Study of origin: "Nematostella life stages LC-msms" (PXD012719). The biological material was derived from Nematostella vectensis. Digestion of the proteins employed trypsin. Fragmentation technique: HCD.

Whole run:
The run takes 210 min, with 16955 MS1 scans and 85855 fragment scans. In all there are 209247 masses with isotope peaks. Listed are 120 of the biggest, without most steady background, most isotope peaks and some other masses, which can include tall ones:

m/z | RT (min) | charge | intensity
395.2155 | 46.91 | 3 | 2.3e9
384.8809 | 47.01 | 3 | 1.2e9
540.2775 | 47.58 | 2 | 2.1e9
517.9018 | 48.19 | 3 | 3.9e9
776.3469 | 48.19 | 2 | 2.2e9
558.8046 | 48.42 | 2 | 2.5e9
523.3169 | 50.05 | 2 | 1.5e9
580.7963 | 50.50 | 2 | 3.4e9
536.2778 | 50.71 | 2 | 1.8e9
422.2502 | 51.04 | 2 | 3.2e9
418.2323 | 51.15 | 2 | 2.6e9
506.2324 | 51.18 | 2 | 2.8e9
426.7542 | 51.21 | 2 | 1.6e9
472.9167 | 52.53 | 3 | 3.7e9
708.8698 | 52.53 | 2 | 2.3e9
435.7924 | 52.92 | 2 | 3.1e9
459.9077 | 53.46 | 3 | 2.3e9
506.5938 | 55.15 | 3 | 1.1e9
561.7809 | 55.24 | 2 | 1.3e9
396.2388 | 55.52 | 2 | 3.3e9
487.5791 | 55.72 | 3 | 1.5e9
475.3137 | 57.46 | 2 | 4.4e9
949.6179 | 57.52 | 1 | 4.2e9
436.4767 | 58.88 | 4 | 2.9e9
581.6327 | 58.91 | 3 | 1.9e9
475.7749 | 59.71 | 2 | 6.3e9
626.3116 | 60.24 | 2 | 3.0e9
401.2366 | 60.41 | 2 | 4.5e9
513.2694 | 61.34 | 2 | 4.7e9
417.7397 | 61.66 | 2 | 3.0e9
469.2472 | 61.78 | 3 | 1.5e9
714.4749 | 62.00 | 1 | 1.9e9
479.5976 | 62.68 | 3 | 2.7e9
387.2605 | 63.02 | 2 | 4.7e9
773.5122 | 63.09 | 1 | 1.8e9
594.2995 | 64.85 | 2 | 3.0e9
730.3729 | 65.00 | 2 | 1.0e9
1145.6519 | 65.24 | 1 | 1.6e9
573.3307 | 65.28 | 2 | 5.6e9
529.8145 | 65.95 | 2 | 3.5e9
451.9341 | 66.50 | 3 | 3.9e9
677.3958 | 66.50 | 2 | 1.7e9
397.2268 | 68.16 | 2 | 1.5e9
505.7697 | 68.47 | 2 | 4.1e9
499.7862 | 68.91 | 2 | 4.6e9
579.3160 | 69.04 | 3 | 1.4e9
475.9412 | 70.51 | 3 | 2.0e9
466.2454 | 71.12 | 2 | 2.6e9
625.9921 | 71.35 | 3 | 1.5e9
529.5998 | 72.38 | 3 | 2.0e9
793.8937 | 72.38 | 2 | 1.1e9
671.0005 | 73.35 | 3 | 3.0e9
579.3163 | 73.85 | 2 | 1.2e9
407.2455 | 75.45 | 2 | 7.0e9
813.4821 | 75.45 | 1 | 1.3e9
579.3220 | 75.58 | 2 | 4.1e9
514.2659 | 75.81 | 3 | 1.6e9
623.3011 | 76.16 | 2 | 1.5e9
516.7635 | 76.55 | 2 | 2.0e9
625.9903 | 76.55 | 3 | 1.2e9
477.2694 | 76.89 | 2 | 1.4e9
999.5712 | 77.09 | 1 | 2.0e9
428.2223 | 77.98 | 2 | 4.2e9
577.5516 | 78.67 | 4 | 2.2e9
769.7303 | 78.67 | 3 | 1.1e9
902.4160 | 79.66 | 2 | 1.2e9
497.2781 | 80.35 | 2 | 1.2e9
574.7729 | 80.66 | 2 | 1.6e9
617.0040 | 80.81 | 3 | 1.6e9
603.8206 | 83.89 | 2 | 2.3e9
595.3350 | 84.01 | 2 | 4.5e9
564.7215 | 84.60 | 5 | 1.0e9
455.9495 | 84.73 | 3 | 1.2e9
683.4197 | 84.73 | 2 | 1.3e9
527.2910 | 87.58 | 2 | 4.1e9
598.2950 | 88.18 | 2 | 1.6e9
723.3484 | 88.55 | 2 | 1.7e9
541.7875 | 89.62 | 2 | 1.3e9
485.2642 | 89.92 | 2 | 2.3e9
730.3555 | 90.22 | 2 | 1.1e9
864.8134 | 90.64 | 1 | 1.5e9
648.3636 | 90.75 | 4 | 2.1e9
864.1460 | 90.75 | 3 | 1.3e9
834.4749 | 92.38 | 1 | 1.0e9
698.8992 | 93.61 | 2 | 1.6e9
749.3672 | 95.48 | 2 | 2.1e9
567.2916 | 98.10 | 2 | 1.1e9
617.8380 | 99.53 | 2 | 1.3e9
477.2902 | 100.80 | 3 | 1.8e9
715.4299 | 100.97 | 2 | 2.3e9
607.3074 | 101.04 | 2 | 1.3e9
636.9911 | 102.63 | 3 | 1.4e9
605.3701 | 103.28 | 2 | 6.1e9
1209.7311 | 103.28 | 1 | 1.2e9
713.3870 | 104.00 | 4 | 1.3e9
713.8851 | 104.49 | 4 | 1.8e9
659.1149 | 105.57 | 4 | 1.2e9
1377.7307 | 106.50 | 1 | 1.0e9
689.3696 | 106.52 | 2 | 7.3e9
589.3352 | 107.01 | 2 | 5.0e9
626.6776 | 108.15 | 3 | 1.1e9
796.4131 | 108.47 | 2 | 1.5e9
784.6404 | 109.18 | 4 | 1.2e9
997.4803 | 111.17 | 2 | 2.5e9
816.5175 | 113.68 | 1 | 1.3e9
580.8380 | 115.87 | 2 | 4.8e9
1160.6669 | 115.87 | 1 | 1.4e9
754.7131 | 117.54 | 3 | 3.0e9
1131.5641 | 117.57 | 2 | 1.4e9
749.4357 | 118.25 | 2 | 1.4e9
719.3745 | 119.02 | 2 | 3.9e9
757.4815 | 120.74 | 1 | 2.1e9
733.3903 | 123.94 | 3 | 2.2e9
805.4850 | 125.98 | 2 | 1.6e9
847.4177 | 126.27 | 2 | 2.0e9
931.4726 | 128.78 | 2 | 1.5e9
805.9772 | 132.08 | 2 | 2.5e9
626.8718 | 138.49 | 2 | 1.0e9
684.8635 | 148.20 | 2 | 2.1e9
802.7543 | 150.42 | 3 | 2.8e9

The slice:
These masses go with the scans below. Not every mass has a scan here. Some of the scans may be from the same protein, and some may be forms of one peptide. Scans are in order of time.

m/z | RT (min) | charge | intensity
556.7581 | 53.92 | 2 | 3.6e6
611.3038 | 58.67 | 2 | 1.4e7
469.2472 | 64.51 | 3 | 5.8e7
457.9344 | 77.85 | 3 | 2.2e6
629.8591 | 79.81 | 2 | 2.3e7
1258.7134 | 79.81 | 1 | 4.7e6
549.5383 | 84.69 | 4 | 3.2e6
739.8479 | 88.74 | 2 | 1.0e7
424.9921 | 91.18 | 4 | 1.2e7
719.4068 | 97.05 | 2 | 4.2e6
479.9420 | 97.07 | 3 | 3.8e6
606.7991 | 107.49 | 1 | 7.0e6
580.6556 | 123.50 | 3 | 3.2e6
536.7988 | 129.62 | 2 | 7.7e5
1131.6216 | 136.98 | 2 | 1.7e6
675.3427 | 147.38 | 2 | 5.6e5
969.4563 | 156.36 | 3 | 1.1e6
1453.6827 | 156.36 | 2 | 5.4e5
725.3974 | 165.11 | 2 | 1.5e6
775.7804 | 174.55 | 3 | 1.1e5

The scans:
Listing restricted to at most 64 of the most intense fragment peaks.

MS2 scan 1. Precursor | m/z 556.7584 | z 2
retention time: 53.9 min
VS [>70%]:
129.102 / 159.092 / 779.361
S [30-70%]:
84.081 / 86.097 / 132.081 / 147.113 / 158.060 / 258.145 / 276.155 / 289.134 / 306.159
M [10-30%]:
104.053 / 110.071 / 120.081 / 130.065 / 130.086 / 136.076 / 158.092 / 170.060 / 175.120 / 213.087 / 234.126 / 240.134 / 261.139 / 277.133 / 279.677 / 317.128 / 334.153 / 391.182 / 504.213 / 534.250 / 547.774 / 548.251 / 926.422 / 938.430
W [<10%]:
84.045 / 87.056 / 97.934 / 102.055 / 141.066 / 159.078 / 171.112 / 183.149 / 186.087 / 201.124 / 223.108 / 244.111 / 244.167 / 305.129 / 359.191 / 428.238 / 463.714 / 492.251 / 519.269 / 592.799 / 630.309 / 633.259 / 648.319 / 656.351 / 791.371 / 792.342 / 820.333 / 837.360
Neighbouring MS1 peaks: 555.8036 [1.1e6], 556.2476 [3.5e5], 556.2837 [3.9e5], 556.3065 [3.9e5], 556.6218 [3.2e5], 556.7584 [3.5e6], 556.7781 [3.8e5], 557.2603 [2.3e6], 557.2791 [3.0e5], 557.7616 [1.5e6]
Sequence: WFMEKDEK (prob. 99%)
From: Glutathione transferase (NEMVEDRAFT_v1g113255, A7SCI4)
Assigned peaks: 159.09: imm W | 129.10: y1-H2O | 779.36: y6 | 306.16: a2 | 84.08: imm K-NH3 | 258.15: y2-H2O | 276.16: y2 | 147.11: y1 | 334.15: b2 | 926.42: y7 | 120.08: imm F | 548.25: parent-NH3²⁺ | 130.09: y1-NH3 | 391.18: y3 | 504.21: internal MEKD | 104.05: imm M | 820.33: b6-NH3 | 84.05: imm E-H2O | 837.36: b6 | 648.32: y5 | 463.71: y7²⁺ | 102.06: imm E | 630.31: y5-H2O

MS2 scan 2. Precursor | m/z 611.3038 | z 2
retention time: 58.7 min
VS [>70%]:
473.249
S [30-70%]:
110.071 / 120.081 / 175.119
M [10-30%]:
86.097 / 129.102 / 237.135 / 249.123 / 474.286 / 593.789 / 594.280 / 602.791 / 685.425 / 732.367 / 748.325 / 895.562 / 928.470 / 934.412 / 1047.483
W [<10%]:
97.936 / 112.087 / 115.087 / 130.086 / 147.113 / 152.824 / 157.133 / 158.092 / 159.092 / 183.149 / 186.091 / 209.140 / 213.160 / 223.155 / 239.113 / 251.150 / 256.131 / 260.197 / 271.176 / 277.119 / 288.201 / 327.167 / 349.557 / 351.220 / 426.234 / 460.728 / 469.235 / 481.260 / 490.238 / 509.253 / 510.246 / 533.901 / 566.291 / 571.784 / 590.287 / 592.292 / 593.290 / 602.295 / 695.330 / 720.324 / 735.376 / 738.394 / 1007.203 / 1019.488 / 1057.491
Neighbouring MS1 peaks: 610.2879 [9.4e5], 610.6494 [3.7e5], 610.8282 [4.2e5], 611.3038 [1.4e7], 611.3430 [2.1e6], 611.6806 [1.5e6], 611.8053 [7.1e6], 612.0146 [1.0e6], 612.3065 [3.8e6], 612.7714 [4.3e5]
Sequence: FEGREEWLR (prob. 99%)
From: Glutathione transferase (NEMVEDRAFT_v1g113255, A7SCI4)
Assigned peaks: 473.25: y7²⁺ | 175.12: y1 | 120.08: imm F | 86.10: imm L/I | 249.12: a2 | 602.79: parent-NH3²⁺ | 748.33: b6 | 928.47: y7-NH3 | 474.29: y3 | 1047.48: b8 | 934.41: b7 | 732.37: y5 | 1019.49: a8 | 277.12: b2 | 112.09: imm R-NH3 | 490.24: b4 | 158.09: y1-NH3 | 602.30: parent-H2O²⁺ | 159.09: imm W | 271.18: y2-NH3 | 288.20: y2 | 1057.49: y8-NH3

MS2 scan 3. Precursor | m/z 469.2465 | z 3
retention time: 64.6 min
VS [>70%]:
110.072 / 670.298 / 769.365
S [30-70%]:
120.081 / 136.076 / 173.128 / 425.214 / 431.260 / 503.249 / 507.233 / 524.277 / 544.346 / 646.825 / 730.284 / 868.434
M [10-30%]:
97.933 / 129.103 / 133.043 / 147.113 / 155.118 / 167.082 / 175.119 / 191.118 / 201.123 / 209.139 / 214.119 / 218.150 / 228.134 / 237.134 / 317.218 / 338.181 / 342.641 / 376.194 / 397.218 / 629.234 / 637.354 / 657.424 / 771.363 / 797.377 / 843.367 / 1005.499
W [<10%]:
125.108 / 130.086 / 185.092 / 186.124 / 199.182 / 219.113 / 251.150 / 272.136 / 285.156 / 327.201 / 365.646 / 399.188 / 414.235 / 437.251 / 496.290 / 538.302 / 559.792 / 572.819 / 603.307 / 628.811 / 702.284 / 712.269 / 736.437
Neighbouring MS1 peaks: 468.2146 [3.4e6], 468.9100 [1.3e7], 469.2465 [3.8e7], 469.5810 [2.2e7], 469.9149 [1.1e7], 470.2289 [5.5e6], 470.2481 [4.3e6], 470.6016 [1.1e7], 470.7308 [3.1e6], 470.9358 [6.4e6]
Sequence: EMDRDTLINVAK at M+1 (prob. 99%)
From: Uncharacterized protein (NEMVEDRAFT_v1g160314, A7RLY5)
Assigned peaks: 544.35: y5 | 730.28: b6-H2O | 431.26: y4 | 218.15: y2 | 129.10: y1-H2O | 843.37: b7-H2O | 201.12: y2-NH3 | 147.11: y1 | 629.23: b5-H2O | 317.22: y3 | 657.42: y6 | 437.25: y8²⁺ | 365.65: b6-H2O²⁺ | 130.09: y1-NH3 | 572.82: y10²⁺ | 414.24: y4-NH3

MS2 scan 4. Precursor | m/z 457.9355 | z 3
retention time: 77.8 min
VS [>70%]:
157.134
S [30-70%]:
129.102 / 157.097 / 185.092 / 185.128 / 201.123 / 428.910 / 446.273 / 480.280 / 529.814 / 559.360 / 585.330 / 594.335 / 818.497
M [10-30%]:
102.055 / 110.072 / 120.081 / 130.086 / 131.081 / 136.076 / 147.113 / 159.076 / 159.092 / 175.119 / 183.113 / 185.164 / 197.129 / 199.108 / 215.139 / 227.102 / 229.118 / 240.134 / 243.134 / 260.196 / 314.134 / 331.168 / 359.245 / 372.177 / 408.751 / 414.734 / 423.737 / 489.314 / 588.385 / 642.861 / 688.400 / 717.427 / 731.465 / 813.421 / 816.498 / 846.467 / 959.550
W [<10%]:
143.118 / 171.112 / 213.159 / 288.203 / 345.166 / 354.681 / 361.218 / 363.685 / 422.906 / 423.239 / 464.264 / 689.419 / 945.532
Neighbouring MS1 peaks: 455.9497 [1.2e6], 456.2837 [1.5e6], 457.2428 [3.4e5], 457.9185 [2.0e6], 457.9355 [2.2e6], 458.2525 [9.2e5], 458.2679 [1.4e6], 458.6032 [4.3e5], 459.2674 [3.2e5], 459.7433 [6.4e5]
Sequence: ALEVLEEVKVSR (prob. 90%)
From: Uncharacterized protein (NEMVEDRAFT_v1g160314, A7RLY5)
Assigned peaks: 157.13: a2 | 594.34: y10²⁺ | 585.33: y10-H2O²⁺ | 480.28: y8²⁺ | 529.81: y9²⁺ | 185.13: b2 | 175.12: y1 | 846.47: y7 | 102.06: imm E | 717.43: y6 | 959.55: y8 | 423.74: y7²⁺ | 489.31: y4 | 588.39: y5 | 372.18: internal LEE | 414.73: y7-H2O²⁺ | 361.22: y3

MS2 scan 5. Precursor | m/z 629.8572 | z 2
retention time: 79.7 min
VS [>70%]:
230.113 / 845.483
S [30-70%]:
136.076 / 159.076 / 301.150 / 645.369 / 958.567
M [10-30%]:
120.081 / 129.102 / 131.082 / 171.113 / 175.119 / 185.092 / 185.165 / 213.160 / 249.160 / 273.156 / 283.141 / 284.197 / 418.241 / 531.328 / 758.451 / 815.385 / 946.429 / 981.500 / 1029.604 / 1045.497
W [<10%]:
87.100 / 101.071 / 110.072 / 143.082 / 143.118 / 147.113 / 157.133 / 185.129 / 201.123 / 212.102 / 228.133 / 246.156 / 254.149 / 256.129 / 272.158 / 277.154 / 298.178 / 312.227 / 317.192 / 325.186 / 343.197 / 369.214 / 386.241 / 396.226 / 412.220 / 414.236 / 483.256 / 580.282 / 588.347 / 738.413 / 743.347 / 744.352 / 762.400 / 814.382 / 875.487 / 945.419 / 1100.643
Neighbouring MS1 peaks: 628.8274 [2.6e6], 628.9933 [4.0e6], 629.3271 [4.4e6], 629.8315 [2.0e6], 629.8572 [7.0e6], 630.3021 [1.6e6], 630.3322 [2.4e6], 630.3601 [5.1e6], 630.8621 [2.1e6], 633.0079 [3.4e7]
Sequence: SAAALSLNITAAR (prob. 99%)
From: Uncharacterized protein (NEMVEDRAFT_v1g160314, A7RLY5)
Assigned peaks: 845.48: y8 | 230.11: b3 | 159.08: b2 | 301.15: b4 | 958.57: y9 | 645.37: y6 | 758.45: y7 | 175.12: y1 | 131.08: a2 | 418.24: y4 | 1029.60: y10 | 283.14: b4-H2O | 273.16: a4 | 531.33: y5 | 212.10: b3-H2O | 483.26: b6-H2O | 317.19: y3 | 185.13: internal AL | 143.08: internal AA | 1100.64: y11 | 386.24: a5 | 201.12: internal LS | 157.13: internal AL-CO | 414.24: b5 | 228.13: internal LN | 343.20: internal AALS | 246.16: y2 | 396.23: b5-H2O

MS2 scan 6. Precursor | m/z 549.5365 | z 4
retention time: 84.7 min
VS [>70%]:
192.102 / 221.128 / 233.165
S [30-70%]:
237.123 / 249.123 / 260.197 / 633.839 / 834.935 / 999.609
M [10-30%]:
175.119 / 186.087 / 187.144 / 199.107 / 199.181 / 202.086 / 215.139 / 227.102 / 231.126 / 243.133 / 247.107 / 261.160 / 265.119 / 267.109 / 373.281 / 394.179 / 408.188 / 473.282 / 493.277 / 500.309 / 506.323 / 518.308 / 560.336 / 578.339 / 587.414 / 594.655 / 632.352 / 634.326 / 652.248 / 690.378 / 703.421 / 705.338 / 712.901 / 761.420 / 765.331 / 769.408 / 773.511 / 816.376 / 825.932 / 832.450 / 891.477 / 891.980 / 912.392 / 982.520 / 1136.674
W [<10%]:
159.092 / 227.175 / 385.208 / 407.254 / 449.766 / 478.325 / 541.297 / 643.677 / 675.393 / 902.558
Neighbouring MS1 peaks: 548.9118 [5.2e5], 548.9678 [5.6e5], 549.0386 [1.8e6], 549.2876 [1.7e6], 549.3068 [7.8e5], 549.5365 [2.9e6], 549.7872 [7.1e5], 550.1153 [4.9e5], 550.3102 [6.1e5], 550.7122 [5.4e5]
Sequence: YTFIEDC[Carbamidomethyl]KHPESVTILIK at M+2 (prob. 99%)
From: Uncharacterized protein (NEMVEDRAFT_v1g160314, A7RLY5)
Assigned peaks: 237.12: a2 | 999.61: y9 | 834.94: y14²⁺ | 260.20: y2 | 891.98: y15²⁺+i | 500.31: y9²⁺ | 187.14: y3²⁺ | 373.28: y3 | 773.51: y7 | 891.48: y15²⁺ | 265.12: b2 | 1136.67: y10 | 825.93: y14-H2O²⁺ | 394.18: b3-H2O | 587.41: y5 | 594.66: y15³⁺ | 247.11: b2-H2O | 712.90: y12²⁺ | 643.68: y16³⁺ | 902.56: y8

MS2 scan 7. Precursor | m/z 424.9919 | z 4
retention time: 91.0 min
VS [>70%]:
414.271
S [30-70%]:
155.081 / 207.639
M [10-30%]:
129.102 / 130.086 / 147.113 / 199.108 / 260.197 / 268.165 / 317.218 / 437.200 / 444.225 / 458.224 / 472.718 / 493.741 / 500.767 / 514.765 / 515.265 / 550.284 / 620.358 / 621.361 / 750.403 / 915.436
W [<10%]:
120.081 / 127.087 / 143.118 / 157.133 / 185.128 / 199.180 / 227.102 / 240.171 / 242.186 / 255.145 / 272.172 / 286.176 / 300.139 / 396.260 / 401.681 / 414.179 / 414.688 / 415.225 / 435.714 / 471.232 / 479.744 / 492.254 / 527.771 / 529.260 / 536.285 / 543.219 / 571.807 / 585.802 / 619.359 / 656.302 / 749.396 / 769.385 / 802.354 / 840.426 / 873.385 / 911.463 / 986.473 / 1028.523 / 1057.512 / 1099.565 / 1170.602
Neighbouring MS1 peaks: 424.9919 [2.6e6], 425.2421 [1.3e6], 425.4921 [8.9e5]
Sequence: MKEFHELIAAIPGIK (prob. 99%)
From: Glutathione transferase (NEMVEDRAFT_v1g113255, A7SCI4)
Assigned peaks: 414.27: y4 | 155.08: internal PG | 207.64: y4²⁺ | 129.10: y1-H2O | 317.22: y3 | 147.11: y1 | 550.28: b9²⁺ | 268.17: internal IPG | 458.22: b7²⁺ | 130.09: y1-NH3 | 515.27: b8²⁺+i | 514.77: b8²⁺ | 915.44: b7 | 260.20: y2 | 401.68: b6²⁺ | 585.80: b10²⁺ | 127.09: internal PG-CO | 802.35: b6 | 1099.57: b9 | 157.13: internal IA-CO | 120.08: imm F | 1170.60: b10 | 185.13: internal IA | 396.26: y4-H2O | 414.18: internal EFH | 543.22: internal EFHE | 242.19: y2-H2O | 1028.52: b8

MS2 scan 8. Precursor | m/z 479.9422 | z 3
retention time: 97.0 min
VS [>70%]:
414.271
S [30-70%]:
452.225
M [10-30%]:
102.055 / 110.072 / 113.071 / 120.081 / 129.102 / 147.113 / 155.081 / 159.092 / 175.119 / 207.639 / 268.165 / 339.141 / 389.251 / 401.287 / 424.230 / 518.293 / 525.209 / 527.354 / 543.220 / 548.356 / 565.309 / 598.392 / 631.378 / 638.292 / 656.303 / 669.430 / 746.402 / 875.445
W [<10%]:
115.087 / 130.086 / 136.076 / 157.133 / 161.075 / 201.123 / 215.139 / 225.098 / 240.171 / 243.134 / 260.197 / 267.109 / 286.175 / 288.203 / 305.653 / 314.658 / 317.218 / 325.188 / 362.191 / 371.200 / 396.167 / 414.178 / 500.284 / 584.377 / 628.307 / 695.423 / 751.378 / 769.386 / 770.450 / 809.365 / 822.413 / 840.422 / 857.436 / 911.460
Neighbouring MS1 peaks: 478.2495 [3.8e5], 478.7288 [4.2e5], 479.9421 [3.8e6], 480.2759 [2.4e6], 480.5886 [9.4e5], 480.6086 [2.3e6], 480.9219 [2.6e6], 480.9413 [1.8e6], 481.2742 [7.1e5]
Against scan 7, this peptide measures about 259.13 Da lighter. The peaks in common include scan 7's y1, y2, y3, y4 and y4²⁺. Shifted by that mass: that scan's b6 to 543.22 (b4 here), b7 to 656.30 (b5 here), b8 to 769.39 (b6 here), b9 to 840.42 (b7 here), b10 to 911.46 (b8 here).
Sequence: EFHELIAAIPGIK (prob. 99%)
From: Glutathione transferase (NEMVEDRAFT_v1g113255, A7SCI4)
Assigned peaks: 414.27: y4 | 120.08: imm F | 656.30: b5 | 155.08: internal PG | 669.43: y7 | 543.22: b4 | 129.10: y1-H2O | 525.21: b4-H2O | 638.29: b5-H2O | 268.17: internal IPG | 110.07: imm H | 598.39: y6 | 207.64: y4²⁺ | 102.06: a1 | 147.11: y1 | 527.35: y5 | 317.22: y3 | 414.18: b3 | 840.42: b7 | 260.20: y2 | 396.17: b3-H2O | 751.38: b6-H2O | 769.39: b6 | 911.46: b8 | 267.11: internal HE | 215.14: internal EL-CO | 130.09: y1-NH3 | 243.13: internal EL | 822.41: b7-H2O | 628.31: a5

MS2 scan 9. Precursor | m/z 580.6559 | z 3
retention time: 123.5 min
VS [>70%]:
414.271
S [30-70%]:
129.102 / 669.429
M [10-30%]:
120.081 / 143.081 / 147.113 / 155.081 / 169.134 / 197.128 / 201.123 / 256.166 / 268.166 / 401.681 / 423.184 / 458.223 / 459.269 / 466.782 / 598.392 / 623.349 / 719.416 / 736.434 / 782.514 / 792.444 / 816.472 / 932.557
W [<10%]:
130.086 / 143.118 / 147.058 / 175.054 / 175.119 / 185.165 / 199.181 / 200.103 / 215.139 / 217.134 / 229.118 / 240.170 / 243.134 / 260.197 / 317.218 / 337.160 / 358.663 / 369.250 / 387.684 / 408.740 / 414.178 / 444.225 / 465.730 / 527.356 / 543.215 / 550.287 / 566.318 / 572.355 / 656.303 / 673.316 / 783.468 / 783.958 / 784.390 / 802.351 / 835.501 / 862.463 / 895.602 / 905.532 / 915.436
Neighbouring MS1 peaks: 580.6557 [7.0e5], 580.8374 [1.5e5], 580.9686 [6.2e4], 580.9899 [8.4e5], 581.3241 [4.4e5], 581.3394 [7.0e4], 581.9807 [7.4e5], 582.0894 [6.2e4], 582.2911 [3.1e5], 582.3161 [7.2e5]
Compared with scan 7, this peptide measures about 43.01 Da heavier. The peaks in common include scan 7's y1, y2, y3 and y4. Moved by the same mass, divided by the ion's charge: scan 7's b6²⁺ to 423.18.
Sequence: [Carbamyl]-MKEFHELIAAIPGIK (prob. 80%)
From: Glutathione transferase (NEMVEDRAFT_v1g113255, A7SCI4), if the peptide is right
Assigned peaks: 414.27: y4 | 669.43: y7 | 129.10: y1-H2O | 782.51: y8 | 256.17: internal IAA | 423.18: b6²⁺ | 155.08: internal PG | 598.39: y6 | 268.17: internal IPG | 120.08: imm F | 143.08: internal AA | 719.42: y13²⁺ | 147.11: y1 | 527.36: y5 | 895.60: y9 | 358.66: b5²⁺ | 130.09: y1-NH3 | 147.06: a1 | 414.18: b3-H2O | 260.20: y2 | 175.05: b1 | 243.13: internal EL | 369.25: internal LIAA | 215.14: internal EL-CO | 317.22: y3

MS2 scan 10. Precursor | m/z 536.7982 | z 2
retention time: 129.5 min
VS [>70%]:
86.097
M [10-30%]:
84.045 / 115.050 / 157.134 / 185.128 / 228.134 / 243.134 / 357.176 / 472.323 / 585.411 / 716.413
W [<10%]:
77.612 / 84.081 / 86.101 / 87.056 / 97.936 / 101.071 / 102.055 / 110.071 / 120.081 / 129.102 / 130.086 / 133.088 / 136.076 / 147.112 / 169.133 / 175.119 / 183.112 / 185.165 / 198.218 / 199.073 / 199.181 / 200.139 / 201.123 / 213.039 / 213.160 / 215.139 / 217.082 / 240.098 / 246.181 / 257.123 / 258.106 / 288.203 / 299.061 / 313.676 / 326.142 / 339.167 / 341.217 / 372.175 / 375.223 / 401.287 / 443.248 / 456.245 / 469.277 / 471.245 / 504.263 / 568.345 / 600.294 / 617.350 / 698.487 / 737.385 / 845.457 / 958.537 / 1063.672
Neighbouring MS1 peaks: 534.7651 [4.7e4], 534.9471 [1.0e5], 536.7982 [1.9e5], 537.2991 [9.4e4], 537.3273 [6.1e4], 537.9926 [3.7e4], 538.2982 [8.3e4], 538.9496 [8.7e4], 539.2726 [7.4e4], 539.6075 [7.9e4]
Sequence: [Carbamyl]-ALEVLEEVK (prob. 85%)
From: Uncharacterized protein (NEMVEDRAFT_v1g160314, A7RLY5)
Assigned peaks: 86.10: imm L/I | 228.13: b2 | 243.13: internal LE | 84.05: imm E-H2O | 115.05: b1 | 716.41: y6 | 357.18: b3 | 845.46: y7 | 617.35: y5 | 185.17: internal VL-CO | 87.06: a1 | 147.11: y1 | 200.14: a2 | 129.10: y1-H2O | 102.06: imm E | 246.18: y2 | 372.18: internal LEE | 84.08: imm K-NH3 | 213.16: internal VL | 504.26: y4 | 958.54: y8 | 375.22: y3 | 215.14: internal LE-CO | 130.09: y1-NH3 | 456.25: b4 | 471.25: internal EVLE | 339.17: b3-H2O

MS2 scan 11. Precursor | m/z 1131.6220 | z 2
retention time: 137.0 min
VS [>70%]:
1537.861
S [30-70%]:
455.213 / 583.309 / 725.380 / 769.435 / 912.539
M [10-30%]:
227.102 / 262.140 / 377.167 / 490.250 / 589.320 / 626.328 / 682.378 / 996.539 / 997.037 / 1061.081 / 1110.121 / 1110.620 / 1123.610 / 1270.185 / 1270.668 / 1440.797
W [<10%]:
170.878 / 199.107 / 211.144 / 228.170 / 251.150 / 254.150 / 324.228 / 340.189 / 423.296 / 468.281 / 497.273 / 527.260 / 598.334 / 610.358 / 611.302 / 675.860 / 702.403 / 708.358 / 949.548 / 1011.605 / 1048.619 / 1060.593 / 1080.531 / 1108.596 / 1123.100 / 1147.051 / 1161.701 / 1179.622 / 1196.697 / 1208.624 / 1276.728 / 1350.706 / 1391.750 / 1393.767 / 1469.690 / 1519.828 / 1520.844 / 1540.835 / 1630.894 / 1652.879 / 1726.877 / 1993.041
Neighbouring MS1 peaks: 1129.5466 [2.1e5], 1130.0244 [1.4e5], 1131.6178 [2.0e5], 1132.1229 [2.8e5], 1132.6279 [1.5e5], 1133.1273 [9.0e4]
Sequence: [Carbamyl]-VKPELDPPFGQVPLLVIDDK (prob. 85%)
From: Glutathione transferase (NEMVEDRAFT_v1g113255, A7SCI4)
Assigned peaks: 1537.86: y14 | 455.21: internal PELD | 725.38: b6 | 912.54: y8 | 769.44: y14²⁺ | 490.25: y4 | 262.14: y2 | 997.04: y18²⁺+i | 626.33: b11²⁺ | 589.32: y5 | 377.17: y3 | 227.10: internal PE | 996.54: y18²⁺ | 1123.61: parent-NH3²⁺+i | 1440.80: y13 | 340.19: internal PEL | 1196.70: y11 | 1350.71: b12 | 702.40: y6 | 1060.59: y19²⁺ | 610.36: b5 | 468.28: internal KPEL | 708.36: b6-NH3 | 211.14: internal PL | 254.15: b2-NH3 | 1520.84: y14-NH3 | 1652.88: y15 | 1011.61: y9 | 1123.10: parent-NH3²⁺ | 527.26: internal PPFGQ | 497.27: b4 | 324.23: internal PLL | 423.30: internal VPLL | 199.11: internal PE-CO | 675.86: b12²⁺

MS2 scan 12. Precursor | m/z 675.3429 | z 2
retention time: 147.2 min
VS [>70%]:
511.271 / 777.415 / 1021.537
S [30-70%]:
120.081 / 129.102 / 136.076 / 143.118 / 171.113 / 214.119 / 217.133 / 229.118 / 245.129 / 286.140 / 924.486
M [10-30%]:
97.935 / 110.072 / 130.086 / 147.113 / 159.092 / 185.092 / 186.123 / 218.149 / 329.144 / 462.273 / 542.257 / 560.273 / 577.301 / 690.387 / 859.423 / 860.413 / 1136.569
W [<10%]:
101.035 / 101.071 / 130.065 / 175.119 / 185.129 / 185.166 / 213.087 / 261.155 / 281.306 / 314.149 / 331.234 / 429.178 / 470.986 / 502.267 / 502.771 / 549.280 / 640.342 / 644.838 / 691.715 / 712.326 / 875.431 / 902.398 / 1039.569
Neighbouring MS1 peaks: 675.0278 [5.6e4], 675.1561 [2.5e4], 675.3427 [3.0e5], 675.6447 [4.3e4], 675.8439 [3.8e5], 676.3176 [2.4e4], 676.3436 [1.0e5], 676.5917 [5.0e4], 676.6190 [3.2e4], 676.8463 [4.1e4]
Sequence: [Carbamyl]-GIDPFSLDMLAK (prob. 80%)
From: Uncharacterized protein (NEMVEDRAFT_v1g160314, A7RLY5), if the peptide is right
Assigned peaks: 1021.54: y9 | 511.27: y9²⁺ | 777.42: y7 | 214.12: b2 | 120.08: imm F | 217.13: internal PF-CO | 229.12: internal ID | 129.10: y1-H2O | 924.49: y8 | 245.13: internal PF | 186.12: a2 | 147.11: y1 | 462.27: y4 | 560.27: y5-NH3 | 185.09: internal DP-CO | 218.15: y2 | 577.30: y5 | 690.39: y6 | 329.14: b3 | 130.09: y1-NH3 | 1136.57: y10 | 101.04: b1 | 502.77: y9-H2O²⁺+i | 331.23: y3 | 502.27: y9-H2O²⁺ | 185.13: internal LA | 213.09: internal DP

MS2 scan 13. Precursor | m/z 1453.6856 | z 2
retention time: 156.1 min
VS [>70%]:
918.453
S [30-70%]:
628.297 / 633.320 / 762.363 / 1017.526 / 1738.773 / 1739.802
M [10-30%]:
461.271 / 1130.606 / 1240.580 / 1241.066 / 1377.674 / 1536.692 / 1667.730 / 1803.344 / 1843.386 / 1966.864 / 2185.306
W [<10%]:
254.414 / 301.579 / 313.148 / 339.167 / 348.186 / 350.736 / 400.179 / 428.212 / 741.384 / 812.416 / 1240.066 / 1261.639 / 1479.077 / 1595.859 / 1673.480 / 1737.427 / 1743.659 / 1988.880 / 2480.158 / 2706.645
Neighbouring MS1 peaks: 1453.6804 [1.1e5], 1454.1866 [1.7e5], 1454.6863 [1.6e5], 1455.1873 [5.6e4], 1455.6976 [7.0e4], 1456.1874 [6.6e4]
Sequence: EGGLAPTNSLDIAMC[Carbamidomethyl]DMIVGVEGDLNSK (prob. 90%)
From: Glutathione transferase (NEMVEDRAFT_v1g113255, A7SCI4)
Assigned peaks: 918.45: y9 | 1017.53: y10 | 762.36: y7 | 1738.77: y16 | 633.32: y6 | 1536.69: y14 | 1966.86: y18 | 1667.73: y15 | 461.27: y4 | 1130.61: y11 | 1261.64: y12 | 400.18: internal PTNS | 1988.88: b19 | 313.15: internal PTN | 1240.07: y23²⁺ | 339.17: b4-H2O | 348.19: y3 | 428.21: b5

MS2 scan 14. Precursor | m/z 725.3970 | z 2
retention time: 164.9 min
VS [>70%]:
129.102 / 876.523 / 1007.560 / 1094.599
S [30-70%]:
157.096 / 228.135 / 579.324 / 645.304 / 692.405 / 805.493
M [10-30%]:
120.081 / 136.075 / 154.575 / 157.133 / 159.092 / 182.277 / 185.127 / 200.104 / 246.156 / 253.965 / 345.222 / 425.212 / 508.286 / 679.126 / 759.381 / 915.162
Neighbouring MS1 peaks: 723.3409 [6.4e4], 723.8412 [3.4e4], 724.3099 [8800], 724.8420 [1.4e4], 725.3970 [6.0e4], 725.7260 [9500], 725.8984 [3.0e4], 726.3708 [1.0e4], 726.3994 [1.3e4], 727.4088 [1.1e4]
Sequence: [Carbamyl]-LAQSMAILAYVAR (prob. 85%)
From: Glutathione transferase (NEMVEDRAFT_v1g113255, A7SCI4)
Assigned peaks: 876.52: y8 | 1094.60: y10 | 129.10: a1 | 1007.56: y9 | 805.49: y7 | 228.14: b2 | 579.32: y5 | 692.41: y6 | 645.30: b6 | 157.10: b1 | 425.21: b4-H2O | 246.16: y2 | 508.29: y4 | 185.13: internal AI | 345.22: y3 | 200.10: internal AQ | 157.13: internal AI-CO | 136.08: imm Y

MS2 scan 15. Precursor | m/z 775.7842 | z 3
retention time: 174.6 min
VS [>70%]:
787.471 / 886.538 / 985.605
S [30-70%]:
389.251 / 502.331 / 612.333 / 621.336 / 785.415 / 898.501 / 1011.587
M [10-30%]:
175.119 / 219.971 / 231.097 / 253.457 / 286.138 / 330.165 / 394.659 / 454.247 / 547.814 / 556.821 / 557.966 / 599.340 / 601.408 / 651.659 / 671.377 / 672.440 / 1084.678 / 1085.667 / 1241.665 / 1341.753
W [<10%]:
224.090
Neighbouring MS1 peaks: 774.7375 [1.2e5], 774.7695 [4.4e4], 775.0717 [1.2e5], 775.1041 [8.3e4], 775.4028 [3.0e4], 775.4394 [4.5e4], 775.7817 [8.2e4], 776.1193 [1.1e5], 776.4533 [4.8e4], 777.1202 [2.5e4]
Sequence: VRTELADLLTEVVVDAVLTIR (prob. 99%)
From: Uncharacterized protein (NEMVEDRAFT_v1g160314, A7RLY5)
Assigned peaks: 886.54: y8 | 787.47: y7 | 985.61: y9 | 612.33: b11-H2O²⁺ | 898.50: b8 | 785.42: b7 | 389.25: y3 | 1011.59: b9 | 502.33: y4 | 621.34: b11²⁺ | 672.44: y6 | 556.82: b10²⁺ | 1084.68: y10 | 231.10: internal TE | 1241.67: b11 | 547.81: b10-H2O²⁺ | 330.17: internal TEV | 175.12: y1 | 601.41: y5 | 286.14: internal VDA

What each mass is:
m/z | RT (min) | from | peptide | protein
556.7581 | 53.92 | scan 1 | WFMEKDEK | Glutathione transferase (A7SCI4)
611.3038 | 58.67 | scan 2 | FEGREEWLR | Glutathione transferase (A7SCI4)
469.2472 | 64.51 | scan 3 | EMDRDTLINVAK at M+1 | Uncharacterized protein (A7RLY5)
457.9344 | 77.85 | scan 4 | ALEVLEEVKVSR | Uncharacterized protein (A7RLY5)
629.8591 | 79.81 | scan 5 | SAAALSLNITAAR | Uncharacterized protein (A7RLY5)
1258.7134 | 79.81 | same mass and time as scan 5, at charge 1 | SAAALSLNITAAR | Uncharacterized protein (A7RLY5)
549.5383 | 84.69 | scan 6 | YTFIEDC[Carbamidomethyl]KHPESVTILIK at M+2 | Uncharacterized protein (A7RLY5)
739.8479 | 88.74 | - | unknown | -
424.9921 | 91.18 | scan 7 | MKEFHELIAAIPGIK | Glutathione transferase (A7SCI4)
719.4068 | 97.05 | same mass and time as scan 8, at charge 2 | EFHELIAAIPGIK | Glutathione transferase (A7SCI4)
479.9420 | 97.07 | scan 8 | EFHELIAAIPGIK | Glutathione transferase (A7SCI4)
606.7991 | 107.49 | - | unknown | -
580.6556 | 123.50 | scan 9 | [Carbamyl]-MKEFHELIAAIPGIK (uncertain) | Glutathione transferase (A7SCI4), if the peptide is right
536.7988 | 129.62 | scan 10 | [Carbamyl]-ALEVLEEVK | Uncharacterized protein (A7RLY5)
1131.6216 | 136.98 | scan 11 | [Carbamyl]-VKPELDPPFGQVPLLVIDDK | Glutathione transferase (A7SCI4)
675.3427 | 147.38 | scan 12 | [Carbamyl]-GIDPFSLDMLAK (uncertain) | Uncharacterized protein (A7RLY5), if the peptide is right
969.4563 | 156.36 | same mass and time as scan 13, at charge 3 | EGGLAPTNSLDIAMC[Carbamidomethyl]DMIVGVEGDLNSK | Glutathione transferase (A7SCI4)
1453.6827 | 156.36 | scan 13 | EGGLAPTNSLDIAMC[Carbamidomethyl]DMIVGVEGDLNSK | Glutathione transferase (A7SCI4)
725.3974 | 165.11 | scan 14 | [Carbamyl]-LAQSMAILAYVAR | Glutathione transferase (A7SCI4)
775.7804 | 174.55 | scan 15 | VRTELADLLTEVVVDAVLTIR | Uncharacterized protein (A7RLY5)

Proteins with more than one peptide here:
- Scans 1, 2, 7, 8, 11, 13 and 14: 7 peptides of Glutathione transferase (NEMVEDRAFT_v1g113255, A7SCI4). These scans cover residues 34-62, 65-105, 109-116 and 180-194 of its 205 residues. Scan 9 may belong here too.
- Scans 3, 4, 5, 6, 10 and 15: 6 peptides of Uncharacterized protein (NEMVEDRAFT_v1g160314, A7RLY5). These scans cover residues 16-28, 130-153, 160-180 and 362-379 of its 534 residues. Scan 12 may belong here too.